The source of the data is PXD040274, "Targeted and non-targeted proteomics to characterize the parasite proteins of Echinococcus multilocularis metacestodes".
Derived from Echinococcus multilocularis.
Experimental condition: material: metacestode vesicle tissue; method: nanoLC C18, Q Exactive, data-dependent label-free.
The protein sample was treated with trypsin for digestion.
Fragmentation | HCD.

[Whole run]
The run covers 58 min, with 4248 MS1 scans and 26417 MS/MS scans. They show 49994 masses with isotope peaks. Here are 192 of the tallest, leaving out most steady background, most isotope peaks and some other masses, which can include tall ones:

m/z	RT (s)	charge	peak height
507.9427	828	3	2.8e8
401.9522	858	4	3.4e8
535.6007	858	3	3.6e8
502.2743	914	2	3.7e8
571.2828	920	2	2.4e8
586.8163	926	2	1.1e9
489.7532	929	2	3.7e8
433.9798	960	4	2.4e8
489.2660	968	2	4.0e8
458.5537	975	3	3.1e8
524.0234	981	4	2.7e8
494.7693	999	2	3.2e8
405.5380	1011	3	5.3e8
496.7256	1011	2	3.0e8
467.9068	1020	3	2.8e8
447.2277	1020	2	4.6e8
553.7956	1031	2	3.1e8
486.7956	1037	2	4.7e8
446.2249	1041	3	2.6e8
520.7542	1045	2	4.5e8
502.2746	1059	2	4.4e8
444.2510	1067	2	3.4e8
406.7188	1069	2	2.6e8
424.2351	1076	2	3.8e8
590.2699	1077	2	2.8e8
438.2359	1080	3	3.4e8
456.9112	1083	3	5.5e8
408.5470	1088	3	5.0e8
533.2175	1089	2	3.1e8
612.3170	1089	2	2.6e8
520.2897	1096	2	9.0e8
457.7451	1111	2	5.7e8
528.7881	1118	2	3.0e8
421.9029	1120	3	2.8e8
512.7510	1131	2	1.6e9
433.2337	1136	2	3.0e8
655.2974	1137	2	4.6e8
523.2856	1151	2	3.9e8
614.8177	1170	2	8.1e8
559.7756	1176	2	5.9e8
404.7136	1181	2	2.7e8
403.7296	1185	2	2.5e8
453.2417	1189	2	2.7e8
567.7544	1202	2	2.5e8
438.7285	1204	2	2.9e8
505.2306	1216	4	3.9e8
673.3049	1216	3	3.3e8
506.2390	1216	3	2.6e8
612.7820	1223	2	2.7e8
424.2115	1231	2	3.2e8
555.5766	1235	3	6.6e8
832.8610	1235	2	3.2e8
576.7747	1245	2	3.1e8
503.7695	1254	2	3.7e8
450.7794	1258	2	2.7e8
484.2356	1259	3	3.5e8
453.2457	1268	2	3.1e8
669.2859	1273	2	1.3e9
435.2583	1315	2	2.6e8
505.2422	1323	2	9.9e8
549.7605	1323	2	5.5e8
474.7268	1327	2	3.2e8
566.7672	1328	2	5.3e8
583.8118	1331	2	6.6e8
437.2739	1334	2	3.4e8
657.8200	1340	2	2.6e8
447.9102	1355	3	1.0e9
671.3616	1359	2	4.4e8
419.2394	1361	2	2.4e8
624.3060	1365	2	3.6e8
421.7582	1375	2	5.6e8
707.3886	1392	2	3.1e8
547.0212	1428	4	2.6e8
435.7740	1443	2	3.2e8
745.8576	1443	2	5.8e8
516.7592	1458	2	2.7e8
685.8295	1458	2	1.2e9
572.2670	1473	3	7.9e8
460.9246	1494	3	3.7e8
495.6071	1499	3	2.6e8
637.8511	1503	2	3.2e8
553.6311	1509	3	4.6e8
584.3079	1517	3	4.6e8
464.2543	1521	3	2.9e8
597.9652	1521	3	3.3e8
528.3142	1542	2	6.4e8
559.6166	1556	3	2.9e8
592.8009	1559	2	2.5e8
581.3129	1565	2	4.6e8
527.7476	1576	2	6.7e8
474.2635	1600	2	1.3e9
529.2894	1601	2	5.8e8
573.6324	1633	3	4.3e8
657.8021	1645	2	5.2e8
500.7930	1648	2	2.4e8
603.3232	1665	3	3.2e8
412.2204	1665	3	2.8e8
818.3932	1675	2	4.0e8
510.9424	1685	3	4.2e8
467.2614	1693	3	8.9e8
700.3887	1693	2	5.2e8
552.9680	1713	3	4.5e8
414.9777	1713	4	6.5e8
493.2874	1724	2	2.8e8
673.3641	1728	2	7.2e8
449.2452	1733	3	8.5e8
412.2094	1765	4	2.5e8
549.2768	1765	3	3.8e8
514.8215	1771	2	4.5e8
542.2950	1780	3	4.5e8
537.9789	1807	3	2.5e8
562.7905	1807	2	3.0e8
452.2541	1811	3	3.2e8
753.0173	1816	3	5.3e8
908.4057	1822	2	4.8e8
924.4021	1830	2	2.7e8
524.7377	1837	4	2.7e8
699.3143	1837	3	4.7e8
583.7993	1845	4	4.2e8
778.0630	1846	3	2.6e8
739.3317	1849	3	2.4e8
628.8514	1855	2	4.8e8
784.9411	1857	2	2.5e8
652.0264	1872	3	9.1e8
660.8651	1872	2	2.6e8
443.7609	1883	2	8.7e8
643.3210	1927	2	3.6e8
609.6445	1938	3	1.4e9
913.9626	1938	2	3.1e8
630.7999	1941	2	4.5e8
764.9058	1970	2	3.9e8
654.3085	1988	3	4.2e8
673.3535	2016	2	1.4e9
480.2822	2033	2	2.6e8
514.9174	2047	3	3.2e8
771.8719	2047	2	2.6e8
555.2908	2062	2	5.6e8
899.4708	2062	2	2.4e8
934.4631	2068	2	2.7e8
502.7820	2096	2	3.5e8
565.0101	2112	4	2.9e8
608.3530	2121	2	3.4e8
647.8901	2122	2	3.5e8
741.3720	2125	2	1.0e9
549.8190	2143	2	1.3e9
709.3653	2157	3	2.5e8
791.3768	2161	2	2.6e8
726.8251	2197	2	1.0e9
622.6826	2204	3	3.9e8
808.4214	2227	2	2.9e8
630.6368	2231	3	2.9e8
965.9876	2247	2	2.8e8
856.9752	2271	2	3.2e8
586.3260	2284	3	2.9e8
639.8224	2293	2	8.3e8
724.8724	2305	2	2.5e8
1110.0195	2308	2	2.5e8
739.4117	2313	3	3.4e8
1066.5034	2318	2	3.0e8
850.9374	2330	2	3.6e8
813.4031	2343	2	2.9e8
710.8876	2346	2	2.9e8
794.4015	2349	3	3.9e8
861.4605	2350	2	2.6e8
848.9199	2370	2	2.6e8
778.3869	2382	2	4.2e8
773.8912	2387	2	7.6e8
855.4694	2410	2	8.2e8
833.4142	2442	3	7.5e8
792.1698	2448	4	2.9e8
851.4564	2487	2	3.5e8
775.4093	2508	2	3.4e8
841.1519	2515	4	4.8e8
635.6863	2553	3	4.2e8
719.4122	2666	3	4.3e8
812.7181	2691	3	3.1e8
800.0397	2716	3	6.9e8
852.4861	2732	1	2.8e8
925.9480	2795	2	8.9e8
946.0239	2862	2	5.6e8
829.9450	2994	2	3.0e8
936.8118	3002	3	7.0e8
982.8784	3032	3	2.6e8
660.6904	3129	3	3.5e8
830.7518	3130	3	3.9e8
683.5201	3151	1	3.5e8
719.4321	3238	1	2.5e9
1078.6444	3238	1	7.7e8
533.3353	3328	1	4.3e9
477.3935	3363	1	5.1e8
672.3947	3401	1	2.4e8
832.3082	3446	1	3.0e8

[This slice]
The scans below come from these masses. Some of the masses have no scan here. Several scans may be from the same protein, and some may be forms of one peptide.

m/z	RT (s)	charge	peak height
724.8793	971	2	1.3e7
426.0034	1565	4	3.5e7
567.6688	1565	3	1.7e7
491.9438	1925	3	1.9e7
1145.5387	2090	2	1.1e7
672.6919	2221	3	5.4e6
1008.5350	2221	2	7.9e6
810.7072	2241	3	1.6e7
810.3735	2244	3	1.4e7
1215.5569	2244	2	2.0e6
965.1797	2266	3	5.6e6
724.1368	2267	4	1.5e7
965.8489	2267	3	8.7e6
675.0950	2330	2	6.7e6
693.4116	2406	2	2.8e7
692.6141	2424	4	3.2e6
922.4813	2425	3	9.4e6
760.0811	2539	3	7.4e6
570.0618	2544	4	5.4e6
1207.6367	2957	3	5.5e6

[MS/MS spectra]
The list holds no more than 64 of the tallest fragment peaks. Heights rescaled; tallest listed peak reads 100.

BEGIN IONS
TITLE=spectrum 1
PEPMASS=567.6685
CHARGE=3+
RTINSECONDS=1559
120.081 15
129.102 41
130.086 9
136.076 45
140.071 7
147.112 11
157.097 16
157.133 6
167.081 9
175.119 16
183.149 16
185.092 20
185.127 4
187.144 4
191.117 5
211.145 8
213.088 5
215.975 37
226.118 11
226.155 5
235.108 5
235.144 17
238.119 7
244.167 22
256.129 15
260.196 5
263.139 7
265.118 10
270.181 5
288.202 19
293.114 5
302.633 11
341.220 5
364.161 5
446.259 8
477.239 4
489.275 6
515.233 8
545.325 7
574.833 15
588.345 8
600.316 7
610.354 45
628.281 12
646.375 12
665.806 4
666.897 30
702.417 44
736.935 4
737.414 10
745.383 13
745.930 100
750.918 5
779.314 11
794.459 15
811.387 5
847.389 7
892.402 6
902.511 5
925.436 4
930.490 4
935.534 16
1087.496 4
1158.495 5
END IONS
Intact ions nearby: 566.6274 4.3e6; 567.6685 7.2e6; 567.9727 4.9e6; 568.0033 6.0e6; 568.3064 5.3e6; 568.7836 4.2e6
Peptide: LPSAIAGRPLHVTVNR
Probability correct: 99%
Also possible: none
Assignments: 175.12 = y1; 183.15 = a2; 211.15 = b2; 238.12 = internal PSA-H2O; 256.13 = internal PSA; 270.18 = a3; 489.28 = y4; 574.83 = y10(2+); 588.35 = y5; 610.35 = b7; 666.90 = y12(2+); 702.42 = y13(2+); 736.94 = y14-H2O(2+); 737.41 = y14-NH3(2+); 745.93 = y14(2+); 794.46 = y15(2+); 935.53 = y8

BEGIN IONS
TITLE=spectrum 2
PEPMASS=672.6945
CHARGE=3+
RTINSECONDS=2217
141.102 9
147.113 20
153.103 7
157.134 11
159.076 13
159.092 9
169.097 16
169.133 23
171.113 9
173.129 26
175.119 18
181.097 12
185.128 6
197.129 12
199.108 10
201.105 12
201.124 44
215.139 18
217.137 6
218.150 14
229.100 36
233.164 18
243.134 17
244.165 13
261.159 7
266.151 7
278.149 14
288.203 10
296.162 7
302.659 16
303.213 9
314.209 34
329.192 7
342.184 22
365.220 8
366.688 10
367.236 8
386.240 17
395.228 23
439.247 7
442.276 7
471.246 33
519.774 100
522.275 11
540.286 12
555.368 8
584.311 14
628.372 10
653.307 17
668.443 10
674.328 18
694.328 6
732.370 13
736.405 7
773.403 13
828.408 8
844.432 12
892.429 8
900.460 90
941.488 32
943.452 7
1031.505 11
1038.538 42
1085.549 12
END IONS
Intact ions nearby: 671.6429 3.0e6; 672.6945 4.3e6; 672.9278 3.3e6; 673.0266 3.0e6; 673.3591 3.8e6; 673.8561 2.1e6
Peptide: LEPMIPTPVPPAVC[+57.0215]QPAAK
Probability correct: 99%
Also possible: none
Assignments: 147.11 = y1; 201.12 = y2-NH3; 215.14 = a2; 218.15 = y2; 243.13 = b2; 266.15 = internal PPA; 278.15 = internal PTP-H2O; 296.16 = internal PTP; 342.18 = internal PMI; 365.22 = internal VPPA; 386.24 = y4; 395.23 = internal PTPV; 471.25 = y9(2+); 519.77 = y10(2+); 540.29 = internal PMIPT; 584.31 = b5; 653.31 = internal PPAVC[+57.0215]Q; 674.33 = y6; 773.40 = y7; 844.43 = y8; 941.49 = y9; 1038.54 = y10

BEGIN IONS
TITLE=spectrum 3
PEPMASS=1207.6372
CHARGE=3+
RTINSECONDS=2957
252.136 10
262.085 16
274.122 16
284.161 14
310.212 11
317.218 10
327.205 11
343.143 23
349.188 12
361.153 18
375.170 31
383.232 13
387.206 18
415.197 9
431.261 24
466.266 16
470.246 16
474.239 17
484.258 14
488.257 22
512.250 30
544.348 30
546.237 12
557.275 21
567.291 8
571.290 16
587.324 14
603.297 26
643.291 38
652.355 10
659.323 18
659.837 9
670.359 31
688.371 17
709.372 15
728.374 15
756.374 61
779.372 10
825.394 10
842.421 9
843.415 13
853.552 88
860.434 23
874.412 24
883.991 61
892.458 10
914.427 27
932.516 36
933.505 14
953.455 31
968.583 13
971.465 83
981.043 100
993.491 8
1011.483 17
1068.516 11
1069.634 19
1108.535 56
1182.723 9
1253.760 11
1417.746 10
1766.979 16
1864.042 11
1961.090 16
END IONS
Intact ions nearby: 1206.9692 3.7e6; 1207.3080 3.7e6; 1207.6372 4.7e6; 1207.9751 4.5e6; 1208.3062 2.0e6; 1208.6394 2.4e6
Peptide: VTC[+57.0215]LLTPPPGYMISQPPPPSTMALTDPLVLNVAK via the M+2 peak
Probability correct: 90%
Also possible: none
Assignments: 252.14 = internal PPG; 262.09 = internal TC[+57.0215]; 274.12 = internal C[+57.0215]L; 310.21 = internal PLV; 317.22 = y3; 327.21 = internal VLN; 343.14 = b3-H2O; 349.19 = internal PPPG; 361.15 = b3; 375.17 = internal TC[+57.0215]L; 387.21 = internal C[+57.0215]LL; 415.20 = internal PPGY; 431.26 = y4; 474.24 = b4; 488.26 = internal TC[+57.0215]LL; 512.25 = internal PPPGY; 544.35 = y5; 546.24 = internal PPGYM; 587.32 = b5; 643.29 = internal PPPGYM; 659.32 = internal PPGYMI; 670.36 = b6-H2O; 688.37 = b6; 853.55 = y8; 883.99 = y17(2+); 932.52 = y18(2+); 968.58 = y9; 981.04 = y19(2+); 1069.63 = y10; 1182.72 = y11; 1253.76 = y12; 1417.75 = y27(2+); 1766.98 = y17; 1864.04 = y18; 1961.09 = y19

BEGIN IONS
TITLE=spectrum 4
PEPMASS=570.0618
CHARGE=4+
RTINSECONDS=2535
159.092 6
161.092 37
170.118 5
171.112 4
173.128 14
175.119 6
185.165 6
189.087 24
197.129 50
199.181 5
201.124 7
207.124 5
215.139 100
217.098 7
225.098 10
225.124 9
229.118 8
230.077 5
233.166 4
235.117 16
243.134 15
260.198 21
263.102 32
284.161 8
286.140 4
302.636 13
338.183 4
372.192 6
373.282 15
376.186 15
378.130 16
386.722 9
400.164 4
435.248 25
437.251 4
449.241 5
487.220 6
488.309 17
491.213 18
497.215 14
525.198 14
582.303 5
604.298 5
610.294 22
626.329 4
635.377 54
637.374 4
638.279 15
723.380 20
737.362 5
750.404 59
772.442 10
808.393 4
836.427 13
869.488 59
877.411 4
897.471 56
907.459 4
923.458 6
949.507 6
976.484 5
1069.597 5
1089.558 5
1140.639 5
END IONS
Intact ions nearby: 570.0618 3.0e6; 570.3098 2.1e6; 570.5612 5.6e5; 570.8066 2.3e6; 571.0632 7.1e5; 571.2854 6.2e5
Peptide: TSLVSHINDGLASIPHFDLLK
Probability correct: 99%
Also possible: none
Assignments: 161.09 = a2; 189.09 = b2; 260.20 = y2; 284.16 = b3-H2O; 286.14 = internal DGL; 338.18 = internal SHI; 373.28 = y3; 376.19 = internal FDL; 386.72 = y6(2+); 400.16 = internal HFD; 435.25 = y7(2+); 437.25 = internal LVSH; 488.31 = y4; 497.22 = internal PHFD; 626.33 = y17(3+); 635.38 = y5; 723.38 = internal PHFDLL; 772.44 = y6; 869.49 = y7; 1069.60 = y9; 1140.64 = y10

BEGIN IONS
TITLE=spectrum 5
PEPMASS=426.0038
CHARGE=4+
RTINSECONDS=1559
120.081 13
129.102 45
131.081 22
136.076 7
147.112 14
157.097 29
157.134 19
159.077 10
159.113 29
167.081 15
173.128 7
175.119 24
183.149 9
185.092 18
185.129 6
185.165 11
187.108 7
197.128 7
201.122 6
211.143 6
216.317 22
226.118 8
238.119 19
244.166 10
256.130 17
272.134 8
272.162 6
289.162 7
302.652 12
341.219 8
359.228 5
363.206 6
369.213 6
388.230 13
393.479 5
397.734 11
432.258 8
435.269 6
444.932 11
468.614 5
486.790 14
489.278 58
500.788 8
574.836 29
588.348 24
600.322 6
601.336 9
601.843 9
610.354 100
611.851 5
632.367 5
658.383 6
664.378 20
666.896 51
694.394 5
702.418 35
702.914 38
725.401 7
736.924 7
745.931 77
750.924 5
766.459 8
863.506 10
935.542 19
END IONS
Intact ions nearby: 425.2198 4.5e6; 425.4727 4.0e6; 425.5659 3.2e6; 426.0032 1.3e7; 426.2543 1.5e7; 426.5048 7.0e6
Same neutral mass as scan 1, in a different charge state and at about the same time. Recurring here: that scan's y1, y4, y5, y8, y10(2+), y12(2+), y13(2+) and y14(2+).
Peptide: LPSAIAGRPLHVTVNR
Probability correct: 99%
Also possible: none
Assignments: 131.08 = internal SA-CO; 157.10 = internal PS-CO; 157.13 = internal AI-CO; 159.08 = internal SA; 167.08 = internal PS-H2O; 173.13 = internal VT-CO; 175.12 = y1; 183.15 = a2; 185.09 = internal PS; 185.13 = internal AI; 201.12 = internal VT; 211.14 = b2; 238.12 = internal PSA-H2O; 256.13 = internal PSA; 272.13 = y2-NH3; 272.16 = internal SAI; 289.16 = y2; 341.22 = a4; 363.21 = y6(2+); 369.21 = b4; 388.23 = y3; 397.73 = y15(4+); 432.26 = b9(2+); 444.93 = y12(3+); 468.61 = y13(3+); 489.28 = y4; 574.84 = y10(2+); 588.35 = y5; 601.84 = y11-NH3(2+); 610.35 = b7; 658.38 = y12-NH3(2+); 666.90 = y12(2+); 702.42 = y13(2+); 702.91 = y13(2+)+i; 725.40 = y6; 736.92 = y14-H2O(2+); 745.93 = y14(2+); 766.46 = b8; 863.51 = b9; 935.54 = y8

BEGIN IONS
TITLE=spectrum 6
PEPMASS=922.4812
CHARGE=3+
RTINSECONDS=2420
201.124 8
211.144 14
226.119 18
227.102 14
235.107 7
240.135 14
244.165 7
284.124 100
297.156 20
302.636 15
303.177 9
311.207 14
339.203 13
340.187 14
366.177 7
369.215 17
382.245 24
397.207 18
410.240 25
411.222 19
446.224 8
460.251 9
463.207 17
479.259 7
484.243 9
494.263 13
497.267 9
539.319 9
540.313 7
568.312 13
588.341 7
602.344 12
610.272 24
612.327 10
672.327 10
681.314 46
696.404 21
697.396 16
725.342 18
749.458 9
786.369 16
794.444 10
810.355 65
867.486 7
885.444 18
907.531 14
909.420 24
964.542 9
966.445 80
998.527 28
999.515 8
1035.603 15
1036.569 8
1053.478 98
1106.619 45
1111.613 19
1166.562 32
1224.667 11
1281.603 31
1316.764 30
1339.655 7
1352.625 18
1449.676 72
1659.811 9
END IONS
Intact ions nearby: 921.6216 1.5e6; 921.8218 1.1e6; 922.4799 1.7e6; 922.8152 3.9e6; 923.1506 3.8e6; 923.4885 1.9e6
Peptide: APAGISAKPELAPLPADLSGVEAFC[+57.0215]QR
Probability correct: 99%
Also possible: none
Assignments: 201.12 = internal IS; 211.14 = internal PL; 226.12 = internal PAG; 227.10 = internal PE; 240.14 = b3; 284.12 = internal PAD; 297.16 = b4; 303.18 = y2; 339.20 = internal PAGI; 340.19 = internal PEL; 382.25 = a5; 397.21 = internal LPAD; 410.24 = b5; 411.22 = internal PELA; 463.21 = y3; 479.26 = b6-H2O; 484.24 = internal PADLS; 494.26 = internal PLPAD; 497.27 = b6; 540.31 = a7; 568.31 = b7; 602.34 = b13(2+); 610.27 = y4; 681.31 = y5; 696.40 = b8; 725.34 = y13(2+); 810.36 = y6; 909.42 = y7; 966.45 = y8; 1053.48 = y9; 1106.62 = b12; 1166.56 = y10; 1316.76 = b14; 1352.63 = y12; 1449.68 = y13; 1659.81 = y15

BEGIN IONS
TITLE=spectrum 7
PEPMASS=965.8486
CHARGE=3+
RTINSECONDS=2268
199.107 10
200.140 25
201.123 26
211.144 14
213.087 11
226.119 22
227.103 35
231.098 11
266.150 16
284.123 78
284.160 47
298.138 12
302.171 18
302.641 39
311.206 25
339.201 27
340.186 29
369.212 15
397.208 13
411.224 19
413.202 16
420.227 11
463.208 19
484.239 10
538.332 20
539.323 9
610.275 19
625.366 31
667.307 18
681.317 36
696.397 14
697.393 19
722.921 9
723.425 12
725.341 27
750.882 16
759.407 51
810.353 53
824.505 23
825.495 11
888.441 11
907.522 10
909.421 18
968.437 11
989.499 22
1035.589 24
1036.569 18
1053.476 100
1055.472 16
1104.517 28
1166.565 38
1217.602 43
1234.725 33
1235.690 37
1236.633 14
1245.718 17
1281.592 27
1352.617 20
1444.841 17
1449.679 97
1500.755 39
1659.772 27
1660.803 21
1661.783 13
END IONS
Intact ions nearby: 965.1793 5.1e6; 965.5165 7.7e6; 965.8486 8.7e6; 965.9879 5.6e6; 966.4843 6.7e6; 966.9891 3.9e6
Peptide: KAPAGISAKPELAPLPADLSGVEAFC[+57.0215]QR via the M+2 peak
Probability correct: 99%
Also possible: none
Assignments: 199.11 = internal PE-CO; 200.14 = b2; 201.12 = internal IS; 211.14 = internal PL; 226.12 = internal PAG; 227.10 = internal PE; 284.12 = internal PAD; 339.20 = internal PAGI; 340.19 = b8-NH3(2+); 397.21 = internal LPAD; 411.22 = internal PELA; 463.21 = y3; 484.24 = internal PADLS; 538.33 = b6; 610.28 = y4; 625.37 = b7; 681.32 = y5; 696.40 = b8; 722.92 = b15(2+); 723.43 = b15(2+)+i; 725.34 = y13(2+); 810.35 = y6; 824.51 = b9; 909.42 = y7; 1053.48 = y9; 1166.57 = y10; 1234.73 = b13; 1281.59 = y11; 1352.62 = y12; 1444.84 = b15; 1449.68 = y13

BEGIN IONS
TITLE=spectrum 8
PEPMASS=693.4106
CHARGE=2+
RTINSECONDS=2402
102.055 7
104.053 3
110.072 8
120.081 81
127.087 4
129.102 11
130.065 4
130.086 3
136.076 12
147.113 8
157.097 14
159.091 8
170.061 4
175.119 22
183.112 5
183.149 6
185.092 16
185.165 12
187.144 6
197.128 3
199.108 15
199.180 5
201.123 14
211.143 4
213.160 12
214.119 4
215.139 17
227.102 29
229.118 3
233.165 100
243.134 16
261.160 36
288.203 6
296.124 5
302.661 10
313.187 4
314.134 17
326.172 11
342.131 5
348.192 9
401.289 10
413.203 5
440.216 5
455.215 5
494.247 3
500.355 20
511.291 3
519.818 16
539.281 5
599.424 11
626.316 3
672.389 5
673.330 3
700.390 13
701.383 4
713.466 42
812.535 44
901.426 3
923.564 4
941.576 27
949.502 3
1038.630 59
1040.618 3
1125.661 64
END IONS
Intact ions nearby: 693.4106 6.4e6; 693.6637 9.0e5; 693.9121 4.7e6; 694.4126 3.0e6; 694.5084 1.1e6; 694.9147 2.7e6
Peptide: FISPEVNVVLLR
Probability correct: 99%
Also possible: none
Assignments: 102.06 = E immonium; 120.08 = F immonium; 157.10 = internal SP-CO; 175.12 = y1; 183.11 = internal IS-H2O; 185.09 = internal SP; 185.17 = internal VL-CO; 199.11 = internal PE-CO; 201.12 = internal IS; 213.16 = internal VL; 214.12 = internal VN; 227.10 = internal PE; 229.12 = internal EV; 233.17 = a2; 261.16 = b2; 288.20 = y2; 296.12 = internal SPE-H2O; 313.19 = internal VNV; 314.13 = internal SPE; 326.17 = internal PEV; 348.19 = b3; 401.29 = y3; 413.20 = internal SPEV; 440.22 = internal PEVN; 500.36 = y4; 519.82 = y9(2+); 539.28 = internal PEVNV; 599.42 = y5; 713.47 = y6; 812.54 = y7; 923.56 = y8-H2O; 941.58 = y8; 1038.63 = y9; 1125.66 = y10

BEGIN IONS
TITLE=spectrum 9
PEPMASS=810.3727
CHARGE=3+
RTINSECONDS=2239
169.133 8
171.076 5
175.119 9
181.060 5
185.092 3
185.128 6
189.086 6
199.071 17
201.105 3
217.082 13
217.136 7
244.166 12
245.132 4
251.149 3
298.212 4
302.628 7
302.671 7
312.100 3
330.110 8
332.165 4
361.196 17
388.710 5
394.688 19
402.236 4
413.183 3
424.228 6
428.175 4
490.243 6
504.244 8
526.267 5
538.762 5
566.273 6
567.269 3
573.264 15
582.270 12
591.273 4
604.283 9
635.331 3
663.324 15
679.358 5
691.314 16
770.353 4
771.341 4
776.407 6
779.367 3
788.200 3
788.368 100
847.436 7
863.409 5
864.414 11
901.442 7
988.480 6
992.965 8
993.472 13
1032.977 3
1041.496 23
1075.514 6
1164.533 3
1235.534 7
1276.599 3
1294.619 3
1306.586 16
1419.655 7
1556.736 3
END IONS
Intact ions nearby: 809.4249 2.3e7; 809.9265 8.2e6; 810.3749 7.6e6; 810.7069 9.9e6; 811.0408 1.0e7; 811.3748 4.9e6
Peptide: ESMPPMSLHIAC[+57.0215]SSLPSGGEWR
Probability correct: 99%
Also possible: none
Assignments: 175.12 = y1; 185.09 = internal PS; 185.13 = internal IA; 189.09 = a2; 199.07 = b2-H2O; 217.08 = b2; 251.15 = internal LH; 330.11 = b3-H2O; 332.17 = internal MSL; 361.20 = y2; 394.69 = y7(2+); 413.18 = internal SMPP; 428.18 = internal PSGGE; 490.24 = y3; 526.27 = internal PPMSL; 566.27 = internal PMSLH; 604.28 = y5; 663.32 = internal PPMSLH; 679.36 = internal PMSLHI; 691.31 = y6; 770.35 = y7-H2O; 771.34 = y7-NH3; 788.37 = y7; 901.44 = y8; 988.48 = y9; 992.97 = y18(2+); 993.47 = y18(2+)+i; 1032.98 = y19-NH3(2+); 1041.50 = y19(2+); 1075.51 = y10; 1235.53 = y11; 1306.59 = y12; 1419.66 = y13; 1556.74 = y14

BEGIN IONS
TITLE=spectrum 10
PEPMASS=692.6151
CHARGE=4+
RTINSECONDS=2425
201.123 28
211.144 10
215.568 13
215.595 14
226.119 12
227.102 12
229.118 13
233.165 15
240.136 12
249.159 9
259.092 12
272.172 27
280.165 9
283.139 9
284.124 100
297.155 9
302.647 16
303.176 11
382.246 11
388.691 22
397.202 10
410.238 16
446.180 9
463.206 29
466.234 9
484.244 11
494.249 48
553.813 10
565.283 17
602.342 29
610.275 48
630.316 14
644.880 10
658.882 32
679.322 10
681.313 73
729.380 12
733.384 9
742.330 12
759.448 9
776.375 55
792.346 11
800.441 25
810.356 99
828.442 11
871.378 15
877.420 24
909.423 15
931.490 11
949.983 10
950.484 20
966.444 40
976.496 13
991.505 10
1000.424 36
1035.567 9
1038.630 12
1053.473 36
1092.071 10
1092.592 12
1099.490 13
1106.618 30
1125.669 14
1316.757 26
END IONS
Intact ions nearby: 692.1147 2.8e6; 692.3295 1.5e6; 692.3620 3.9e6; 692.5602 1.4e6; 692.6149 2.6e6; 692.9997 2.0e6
Peptide: APAGISAKPELAPLPADLSGVEAFC[+57.0215]QR via the M+2 peak
Probability correct: 99%
Also possible: none
Assignments: 201.12 = internal IS; 211.14 = internal PL; 226.12 = internal PAG; 227.10 = internal PE; 229.12 = internal DL; 240.14 = b3; 284.12 = internal PAD; 297.16 = b4; 303.18 = y2; 382.25 = a5; 410.24 = b5; 446.18 = y3-NH3; 463.21 = y3; 553.81 = b12(2+); 602.34 = b13(2+); 610.28 = y4; 658.88 = b14(2+); 681.31 = y5; 733.38 = y20(3+); 792.35 = y6-H2O; 800.44 = b17(2+); 810.36 = y6; 909.42 = y7; 966.44 = y8; 1053.47 = y9; 1106.62 = b12; 1316.76 = b14

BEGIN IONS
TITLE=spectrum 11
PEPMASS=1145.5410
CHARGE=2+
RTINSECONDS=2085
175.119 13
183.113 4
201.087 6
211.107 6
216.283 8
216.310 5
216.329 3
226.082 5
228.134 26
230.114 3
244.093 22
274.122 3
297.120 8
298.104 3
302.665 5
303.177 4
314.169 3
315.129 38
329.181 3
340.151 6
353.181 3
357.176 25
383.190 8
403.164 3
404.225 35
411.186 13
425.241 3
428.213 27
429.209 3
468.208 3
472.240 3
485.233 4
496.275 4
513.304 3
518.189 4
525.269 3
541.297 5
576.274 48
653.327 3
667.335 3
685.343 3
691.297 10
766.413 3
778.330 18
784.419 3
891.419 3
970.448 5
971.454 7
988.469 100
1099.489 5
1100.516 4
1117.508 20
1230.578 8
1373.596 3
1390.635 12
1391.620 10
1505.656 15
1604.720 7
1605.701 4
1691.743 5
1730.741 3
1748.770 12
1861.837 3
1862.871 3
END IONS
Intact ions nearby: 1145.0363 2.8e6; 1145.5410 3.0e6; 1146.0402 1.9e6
Peptide: INEALGSVDC[+57.0215]LEPLSDGDTQR via the M+1 peak
Probability correct: 99%
Also possible: none
Assignments: 175.12 = y1; 201.09 = internal EA; 211.11 = b2-NH3; 226.08 = internal NE-H2O; 228.13 = b2; 230.11 = internal TQ; 244.09 = internal NE; 274.12 = internal C[+57.0215]L; 297.12 = internal NEA-H2O; 303.18 = y2; 314.17 = internal EAL; 315.13 = internal NEA; 329.18 = a3; 340.15 = b3-NH3; 357.18 = b3; 403.16 = internal C[+57.0215]LE; 404.23 = y3; 411.19 = b4-NH3; 428.21 = b4; 513.30 = a5; 518.19 = internal DC[+57.0215]LE; 541.30 = b5; 576.27 = y5; 667.34 = b7-H2O; 685.34 = b7; 691.30 = y6; 766.41 = b8-H2O; 778.33 = y7; 784.42 = b8; 891.42 = y8; 970.45 = y9-H2O; 971.45 = y9-H2O+i; 988.47 = y9; 1099.49 = y10-H2O; 1117.51 = y10; 1373.60 = y12-NH3; 1390.64 = y12; 1505.66 = y13; 1604.72 = y14; 1691.74 = y15; 1748.77 = y16; 1861.84 = y17

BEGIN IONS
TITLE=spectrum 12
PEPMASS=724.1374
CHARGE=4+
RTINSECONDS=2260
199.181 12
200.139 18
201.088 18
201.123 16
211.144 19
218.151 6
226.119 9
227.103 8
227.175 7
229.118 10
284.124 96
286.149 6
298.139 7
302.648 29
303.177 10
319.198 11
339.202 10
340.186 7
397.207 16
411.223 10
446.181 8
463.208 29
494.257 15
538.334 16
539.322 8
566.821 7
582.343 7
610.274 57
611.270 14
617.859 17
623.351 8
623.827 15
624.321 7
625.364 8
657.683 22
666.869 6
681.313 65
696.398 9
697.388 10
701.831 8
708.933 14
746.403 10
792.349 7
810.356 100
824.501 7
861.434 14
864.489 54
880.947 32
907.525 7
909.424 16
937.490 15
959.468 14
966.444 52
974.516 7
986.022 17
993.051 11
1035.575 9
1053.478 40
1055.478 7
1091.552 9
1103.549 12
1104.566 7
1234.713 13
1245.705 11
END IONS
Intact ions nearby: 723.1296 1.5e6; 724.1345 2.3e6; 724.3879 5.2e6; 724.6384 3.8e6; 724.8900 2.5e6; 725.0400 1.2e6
Compared with scan 6, this peptide measures about 128.10 Da heavier. The peaks in common include scan 6's y2, y3, y4, y5, y6, y7, y8 and y9. Moved by the same mass: scan 6's b5 to 538.33 (b6 here), b6 to 625.36 (b7 here), b7 to 696.40 (b8 here), b8 to 824.50 (b9 here), b12 to 1234.71 (b13 here).
Peptide: KAPAGISAKPELAPLPADLSGVEAFC[+57.0215]QR
Probability correct: 99%
Also possible: none
Assignments: 200.14 = b2; 201.09 = internal EA; 201.12 = internal IS; 211.14 = internal PL; 226.12 = internal PAG; 227.10 = internal PE; 229.12 = internal DL; 284.12 = internal PAD; 286.15 = y2-NH3; 303.18 = y2; 339.20 = internal PAGI; 340.19 = internal PEL; 397.21 = internal LPAD; 411.22 = internal PELA; 446.18 = y3-NH3; 463.21 = y3; 494.26 = internal PLPAD; 538.33 = b6; 582.34 = b12(2+); 610.27 = y4; 617.86 = b13(2+); 625.36 = b7; 681.31 = y5; 696.40 = b8; 792.35 = y6-H2O; 810.36 = y6; 824.50 = b9; 864.49 = b18(2+); 909.42 = y7; 966.44 = y8; 993.05 = b21(2+); 1053.48 = y9; 1234.71 = b13

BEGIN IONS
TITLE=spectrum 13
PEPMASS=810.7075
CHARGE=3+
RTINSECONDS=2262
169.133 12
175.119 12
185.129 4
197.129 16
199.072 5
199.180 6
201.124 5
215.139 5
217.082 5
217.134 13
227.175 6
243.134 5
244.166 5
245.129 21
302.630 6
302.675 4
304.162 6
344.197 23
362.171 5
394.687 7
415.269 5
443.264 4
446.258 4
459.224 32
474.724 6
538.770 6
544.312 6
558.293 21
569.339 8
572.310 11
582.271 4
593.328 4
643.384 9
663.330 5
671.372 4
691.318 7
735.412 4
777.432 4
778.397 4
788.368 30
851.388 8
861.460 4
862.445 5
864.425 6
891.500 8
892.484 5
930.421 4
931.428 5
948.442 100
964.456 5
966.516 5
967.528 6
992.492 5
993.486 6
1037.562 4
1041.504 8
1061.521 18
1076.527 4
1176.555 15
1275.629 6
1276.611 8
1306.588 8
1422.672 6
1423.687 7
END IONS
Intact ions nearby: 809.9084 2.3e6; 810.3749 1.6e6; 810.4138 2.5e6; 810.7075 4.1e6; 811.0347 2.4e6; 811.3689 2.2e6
Peptide: ESMPPMSLHIAC[+57.0215]SSLPSGGEWR via the M+1 peak
Probability correct: 90%
Also possible: none
Assignments: 175.12 = y1; 199.07 = b2-H2O; 217.08 = b2; 394.69 = y7(2+); 691.32 = y6; 788.37 = y7; 1041.50 = y19(2+); 1176.56 = b11-H2O; 1306.59 = y12

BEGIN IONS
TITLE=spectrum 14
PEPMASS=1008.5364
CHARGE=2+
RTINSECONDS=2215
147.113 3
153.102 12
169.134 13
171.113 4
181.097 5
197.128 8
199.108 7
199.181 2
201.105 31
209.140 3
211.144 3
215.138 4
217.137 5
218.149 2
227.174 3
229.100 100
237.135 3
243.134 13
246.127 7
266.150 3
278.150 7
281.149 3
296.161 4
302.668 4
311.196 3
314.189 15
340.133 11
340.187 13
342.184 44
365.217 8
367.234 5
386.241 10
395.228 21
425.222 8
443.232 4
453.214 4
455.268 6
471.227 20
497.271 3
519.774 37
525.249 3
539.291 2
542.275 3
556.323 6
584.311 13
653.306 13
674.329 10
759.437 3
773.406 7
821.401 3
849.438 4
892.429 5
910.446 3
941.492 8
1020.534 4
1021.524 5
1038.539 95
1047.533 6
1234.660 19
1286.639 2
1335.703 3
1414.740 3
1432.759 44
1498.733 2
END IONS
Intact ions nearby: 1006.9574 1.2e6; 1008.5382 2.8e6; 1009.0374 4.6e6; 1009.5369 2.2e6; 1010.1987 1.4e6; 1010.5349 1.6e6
Same neutral mass as scan 2, at another charge and at about the same time. Recurring here: that scan's b5, y1, y2, y4, y6, y9, y10 and y10(2+).
Peptide: LEPMIPTPVPPAVC[+57.0215]QPAAK
Probability correct: 99%
Also possible: none
Assignments: 147.11 = y1; 169.13 = internal PV-CO; 171.11 = internal AV; 181.10 = internal PT-H2O; 197.13 = internal PV; 199.11 = internal PT; 201.11 = internal PM-CO; 211.14 = internal IP; 215.14 = a2; 218.15 = y2; 229.10 = internal PM; 243.13 = b2; 266.15 = internal PPA; 278.15 = internal PTP-H2O; 296.16 = internal PTP; 340.19 = b3; 342.18 = internal PMI; 365.22 = internal VPPA; 386.24 = y4; 395.23 = internal PTPV; 443.23 = a4; 453.21 = b4-H2O; 471.23 = b4; 497.27 = y5-NH3; 519.77 = y10(2+); 525.25 = internal PPAVC[+57.0215]; 584.31 = b5; 653.31 = internal PPAVC[+57.0215]Q; 674.33 = y6; 941.49 = y9; 1038.54 = y10; 1234.66 = y12; 1335.70 = y13; 1414.74 = y14-H2O; 1432.76 = y14

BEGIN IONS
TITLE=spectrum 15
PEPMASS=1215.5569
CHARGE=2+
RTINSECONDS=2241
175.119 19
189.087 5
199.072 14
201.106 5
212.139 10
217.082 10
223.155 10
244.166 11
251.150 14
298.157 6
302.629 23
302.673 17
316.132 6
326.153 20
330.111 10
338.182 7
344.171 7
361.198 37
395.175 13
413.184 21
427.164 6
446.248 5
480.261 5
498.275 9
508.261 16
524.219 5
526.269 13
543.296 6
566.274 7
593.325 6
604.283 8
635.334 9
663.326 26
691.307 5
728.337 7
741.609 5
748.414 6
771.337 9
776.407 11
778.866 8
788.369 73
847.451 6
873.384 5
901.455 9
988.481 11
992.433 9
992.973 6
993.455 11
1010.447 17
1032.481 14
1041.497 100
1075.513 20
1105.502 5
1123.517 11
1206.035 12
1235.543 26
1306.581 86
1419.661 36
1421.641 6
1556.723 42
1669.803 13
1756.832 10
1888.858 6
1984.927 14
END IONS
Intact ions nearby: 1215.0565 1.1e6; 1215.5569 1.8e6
Peptide: ESMPPMSLHIAC[+57.0215]SSLPSGGEWR via the M+1 peak
Probability correct: 99%
Also possible: none
Assignments: 175.12 = y1; 189.09 = a2; 199.07 = b2-H2O; 217.08 = b2; 223.16 = internal LH-CO; 251.15 = internal LH; 316.13 = internal SMP; 326.15 = internal MPP; 330.11 = b3-H2O; 338.18 = internal SLH; 344.17 = y2-NH3; 361.20 = y2; 413.18 = internal SMPP; 427.16 = b4-H2O; 524.22 = b5-H2O; 526.27 = internal PPMSL; 566.27 = internal PMSLH; 604.28 = y5; 663.33 = internal PPMSLH; 691.31 = y6; 771.34 = y7-NH3; 778.87 = y14(2+); 788.37 = y7; 873.38 = b8; 901.46 = y8; 988.48 = y9; 992.43 = b9-H2O; 992.97 = y18(2+); 1010.45 = b9; 1032.48 = y19-H2O(2+); 1041.50 = y19(2+); 1075.51 = y10; 1105.50 = b10-H2O; 1123.52 = b10; 1206.04 = p-H2O(2+); 1235.54 = y11; 1306.58 = y12; 1419.66 = y13; 1556.72 = y14; 1669.80 = y15; 1756.83 = y16; 1984.93 = y18

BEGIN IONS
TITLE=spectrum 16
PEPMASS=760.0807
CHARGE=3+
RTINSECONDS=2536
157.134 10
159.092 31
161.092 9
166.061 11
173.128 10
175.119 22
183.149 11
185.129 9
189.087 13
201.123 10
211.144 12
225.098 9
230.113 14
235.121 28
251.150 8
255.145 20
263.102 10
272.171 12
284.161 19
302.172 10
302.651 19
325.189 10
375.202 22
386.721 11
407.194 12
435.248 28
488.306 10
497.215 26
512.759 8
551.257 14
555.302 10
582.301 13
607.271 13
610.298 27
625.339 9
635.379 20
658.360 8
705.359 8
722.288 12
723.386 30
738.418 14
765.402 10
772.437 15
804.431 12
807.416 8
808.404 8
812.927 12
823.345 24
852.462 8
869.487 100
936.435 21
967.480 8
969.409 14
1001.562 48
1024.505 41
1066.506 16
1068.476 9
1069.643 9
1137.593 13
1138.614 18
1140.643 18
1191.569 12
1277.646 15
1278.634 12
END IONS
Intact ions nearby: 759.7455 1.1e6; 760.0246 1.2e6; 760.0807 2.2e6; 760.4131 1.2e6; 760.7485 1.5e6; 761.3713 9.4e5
Peptide: TSLVSHINDGLASIPHFDLLK via the M+1 peak
Probability correct: 99%
Also possible: none
Assignments: 161.09 = a2; 189.09 = b2; 284.16 = b3-H2O; 302.17 = b3; 386.72 = y6(2+); 435.25 = y7(2+); 488.31 = y4; 497.22 = internal PHFD; 512.76 = b10(2+); 610.30 = internal PHFDL; 625.34 = b6; 635.38 = y5; 723.39 = internal PHFDLL; 738.42 = b7; 772.44 = y6; 812.93 = b16-H2O(2+); 852.46 = b8; 869.49 = y7; 967.48 = b9; 1024.51 = b10; 1137.59 = b11; 1140.64 = y10; 1277.65 = b13-H2O; 1278.63 = b13-NH3

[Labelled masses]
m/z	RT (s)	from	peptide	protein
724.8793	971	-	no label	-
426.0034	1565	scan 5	LPSAIAGRPLHVTVNR	Microtubule associated protein 1A (A0A068Y5F7)
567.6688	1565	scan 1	LPSAIAGRPLHVTVNR	Microtubule associated protein 1A (A0A068Y5F7)
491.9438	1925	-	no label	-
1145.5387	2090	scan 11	INEALGSVDC[+57.0215]LEPLSDGDTQR via the M+1 peak	Microtubule associated protein 1A (A0A068Y5F7)
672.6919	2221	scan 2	LEPMIPTPVPPAVC[+57.0215]QPAAK	Microtubule associated protein 1A (A0A068Y5F7)
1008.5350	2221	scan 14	LEPMIPTPVPPAVC[+57.0215]QPAAK	Microtubule associated protein 1A (A0A068Y5F7)
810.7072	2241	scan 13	ESMPPMSLHIAC[+57.0215]SSLPSGGEWR via the M+1 peak	Microtubule associated protein 1A (A0A068Y5F7)
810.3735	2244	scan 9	ESMPPMSLHIAC[+57.0215]SSLPSGGEWR	Microtubule associated protein 1A (A0A068Y5F7)
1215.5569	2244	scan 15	ESMPPMSLHIAC[+57.0215]SSLPSGGEWR via the M+1 peak	Microtubule associated protein 1A (A0A068Y5F7)
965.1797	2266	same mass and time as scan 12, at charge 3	KAPAGISAKPELAPLPADLSGVEAFC[+57.0215]QR	Microtubule associated protein 1A (A0A068Y5F7)
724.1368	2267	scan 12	KAPAGISAKPELAPLPADLSGVEAFC[+57.0215]QR	Microtubule associated protein 1A (A0A068Y5F7)
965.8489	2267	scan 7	KAPAGISAKPELAPLPADLSGVEAFC[+57.0215]QR via the M+2 peak	Microtubule associated protein 1A (A0A068Y5F7)
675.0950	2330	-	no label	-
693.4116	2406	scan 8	FISPEVNVVLLR	Microtubule associated protein 1A (A0A068Y5F7)
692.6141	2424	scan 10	APAGISAKPELAPLPADLSGVEAFC[+57.0215]QR via the M+2 peak	Microtubule associated protein 1A (A0A068Y5F7)
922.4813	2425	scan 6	APAGISAKPELAPLPADLSGVEAFC[+57.0215]QR	Microtubule associated protein 1A (A0A068Y5F7)
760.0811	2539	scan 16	TSLVSHINDGLASIPHFDLLK via the M+1 peak	Microtubule associated protein 1A (A0A068Y5F7)
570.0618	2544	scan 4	TSLVSHINDGLASIPHFDLLK	Microtubule associated protein 1A (A0A068Y5F7)
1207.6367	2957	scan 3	VTC[+57.0215]LLTPPPGYMISQPPPPSTMALTDPLVLNVAK via the M+2 peak	Microtubule associated protein 1A (A0A068Y5F7)

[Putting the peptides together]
- Scans 1, 2, 3, 4, 5, 6, 7, 8, 9, 10, 11, 12, 13, 14, 15 and 16: 9 peptides of Microtubule associated protein 1A (EmuJ_000733000, A0A068Y5F7). These scans cover residues 20-61, 72-83, 153-174, 181-196, 203-249 and 340-373 of its 876 residues.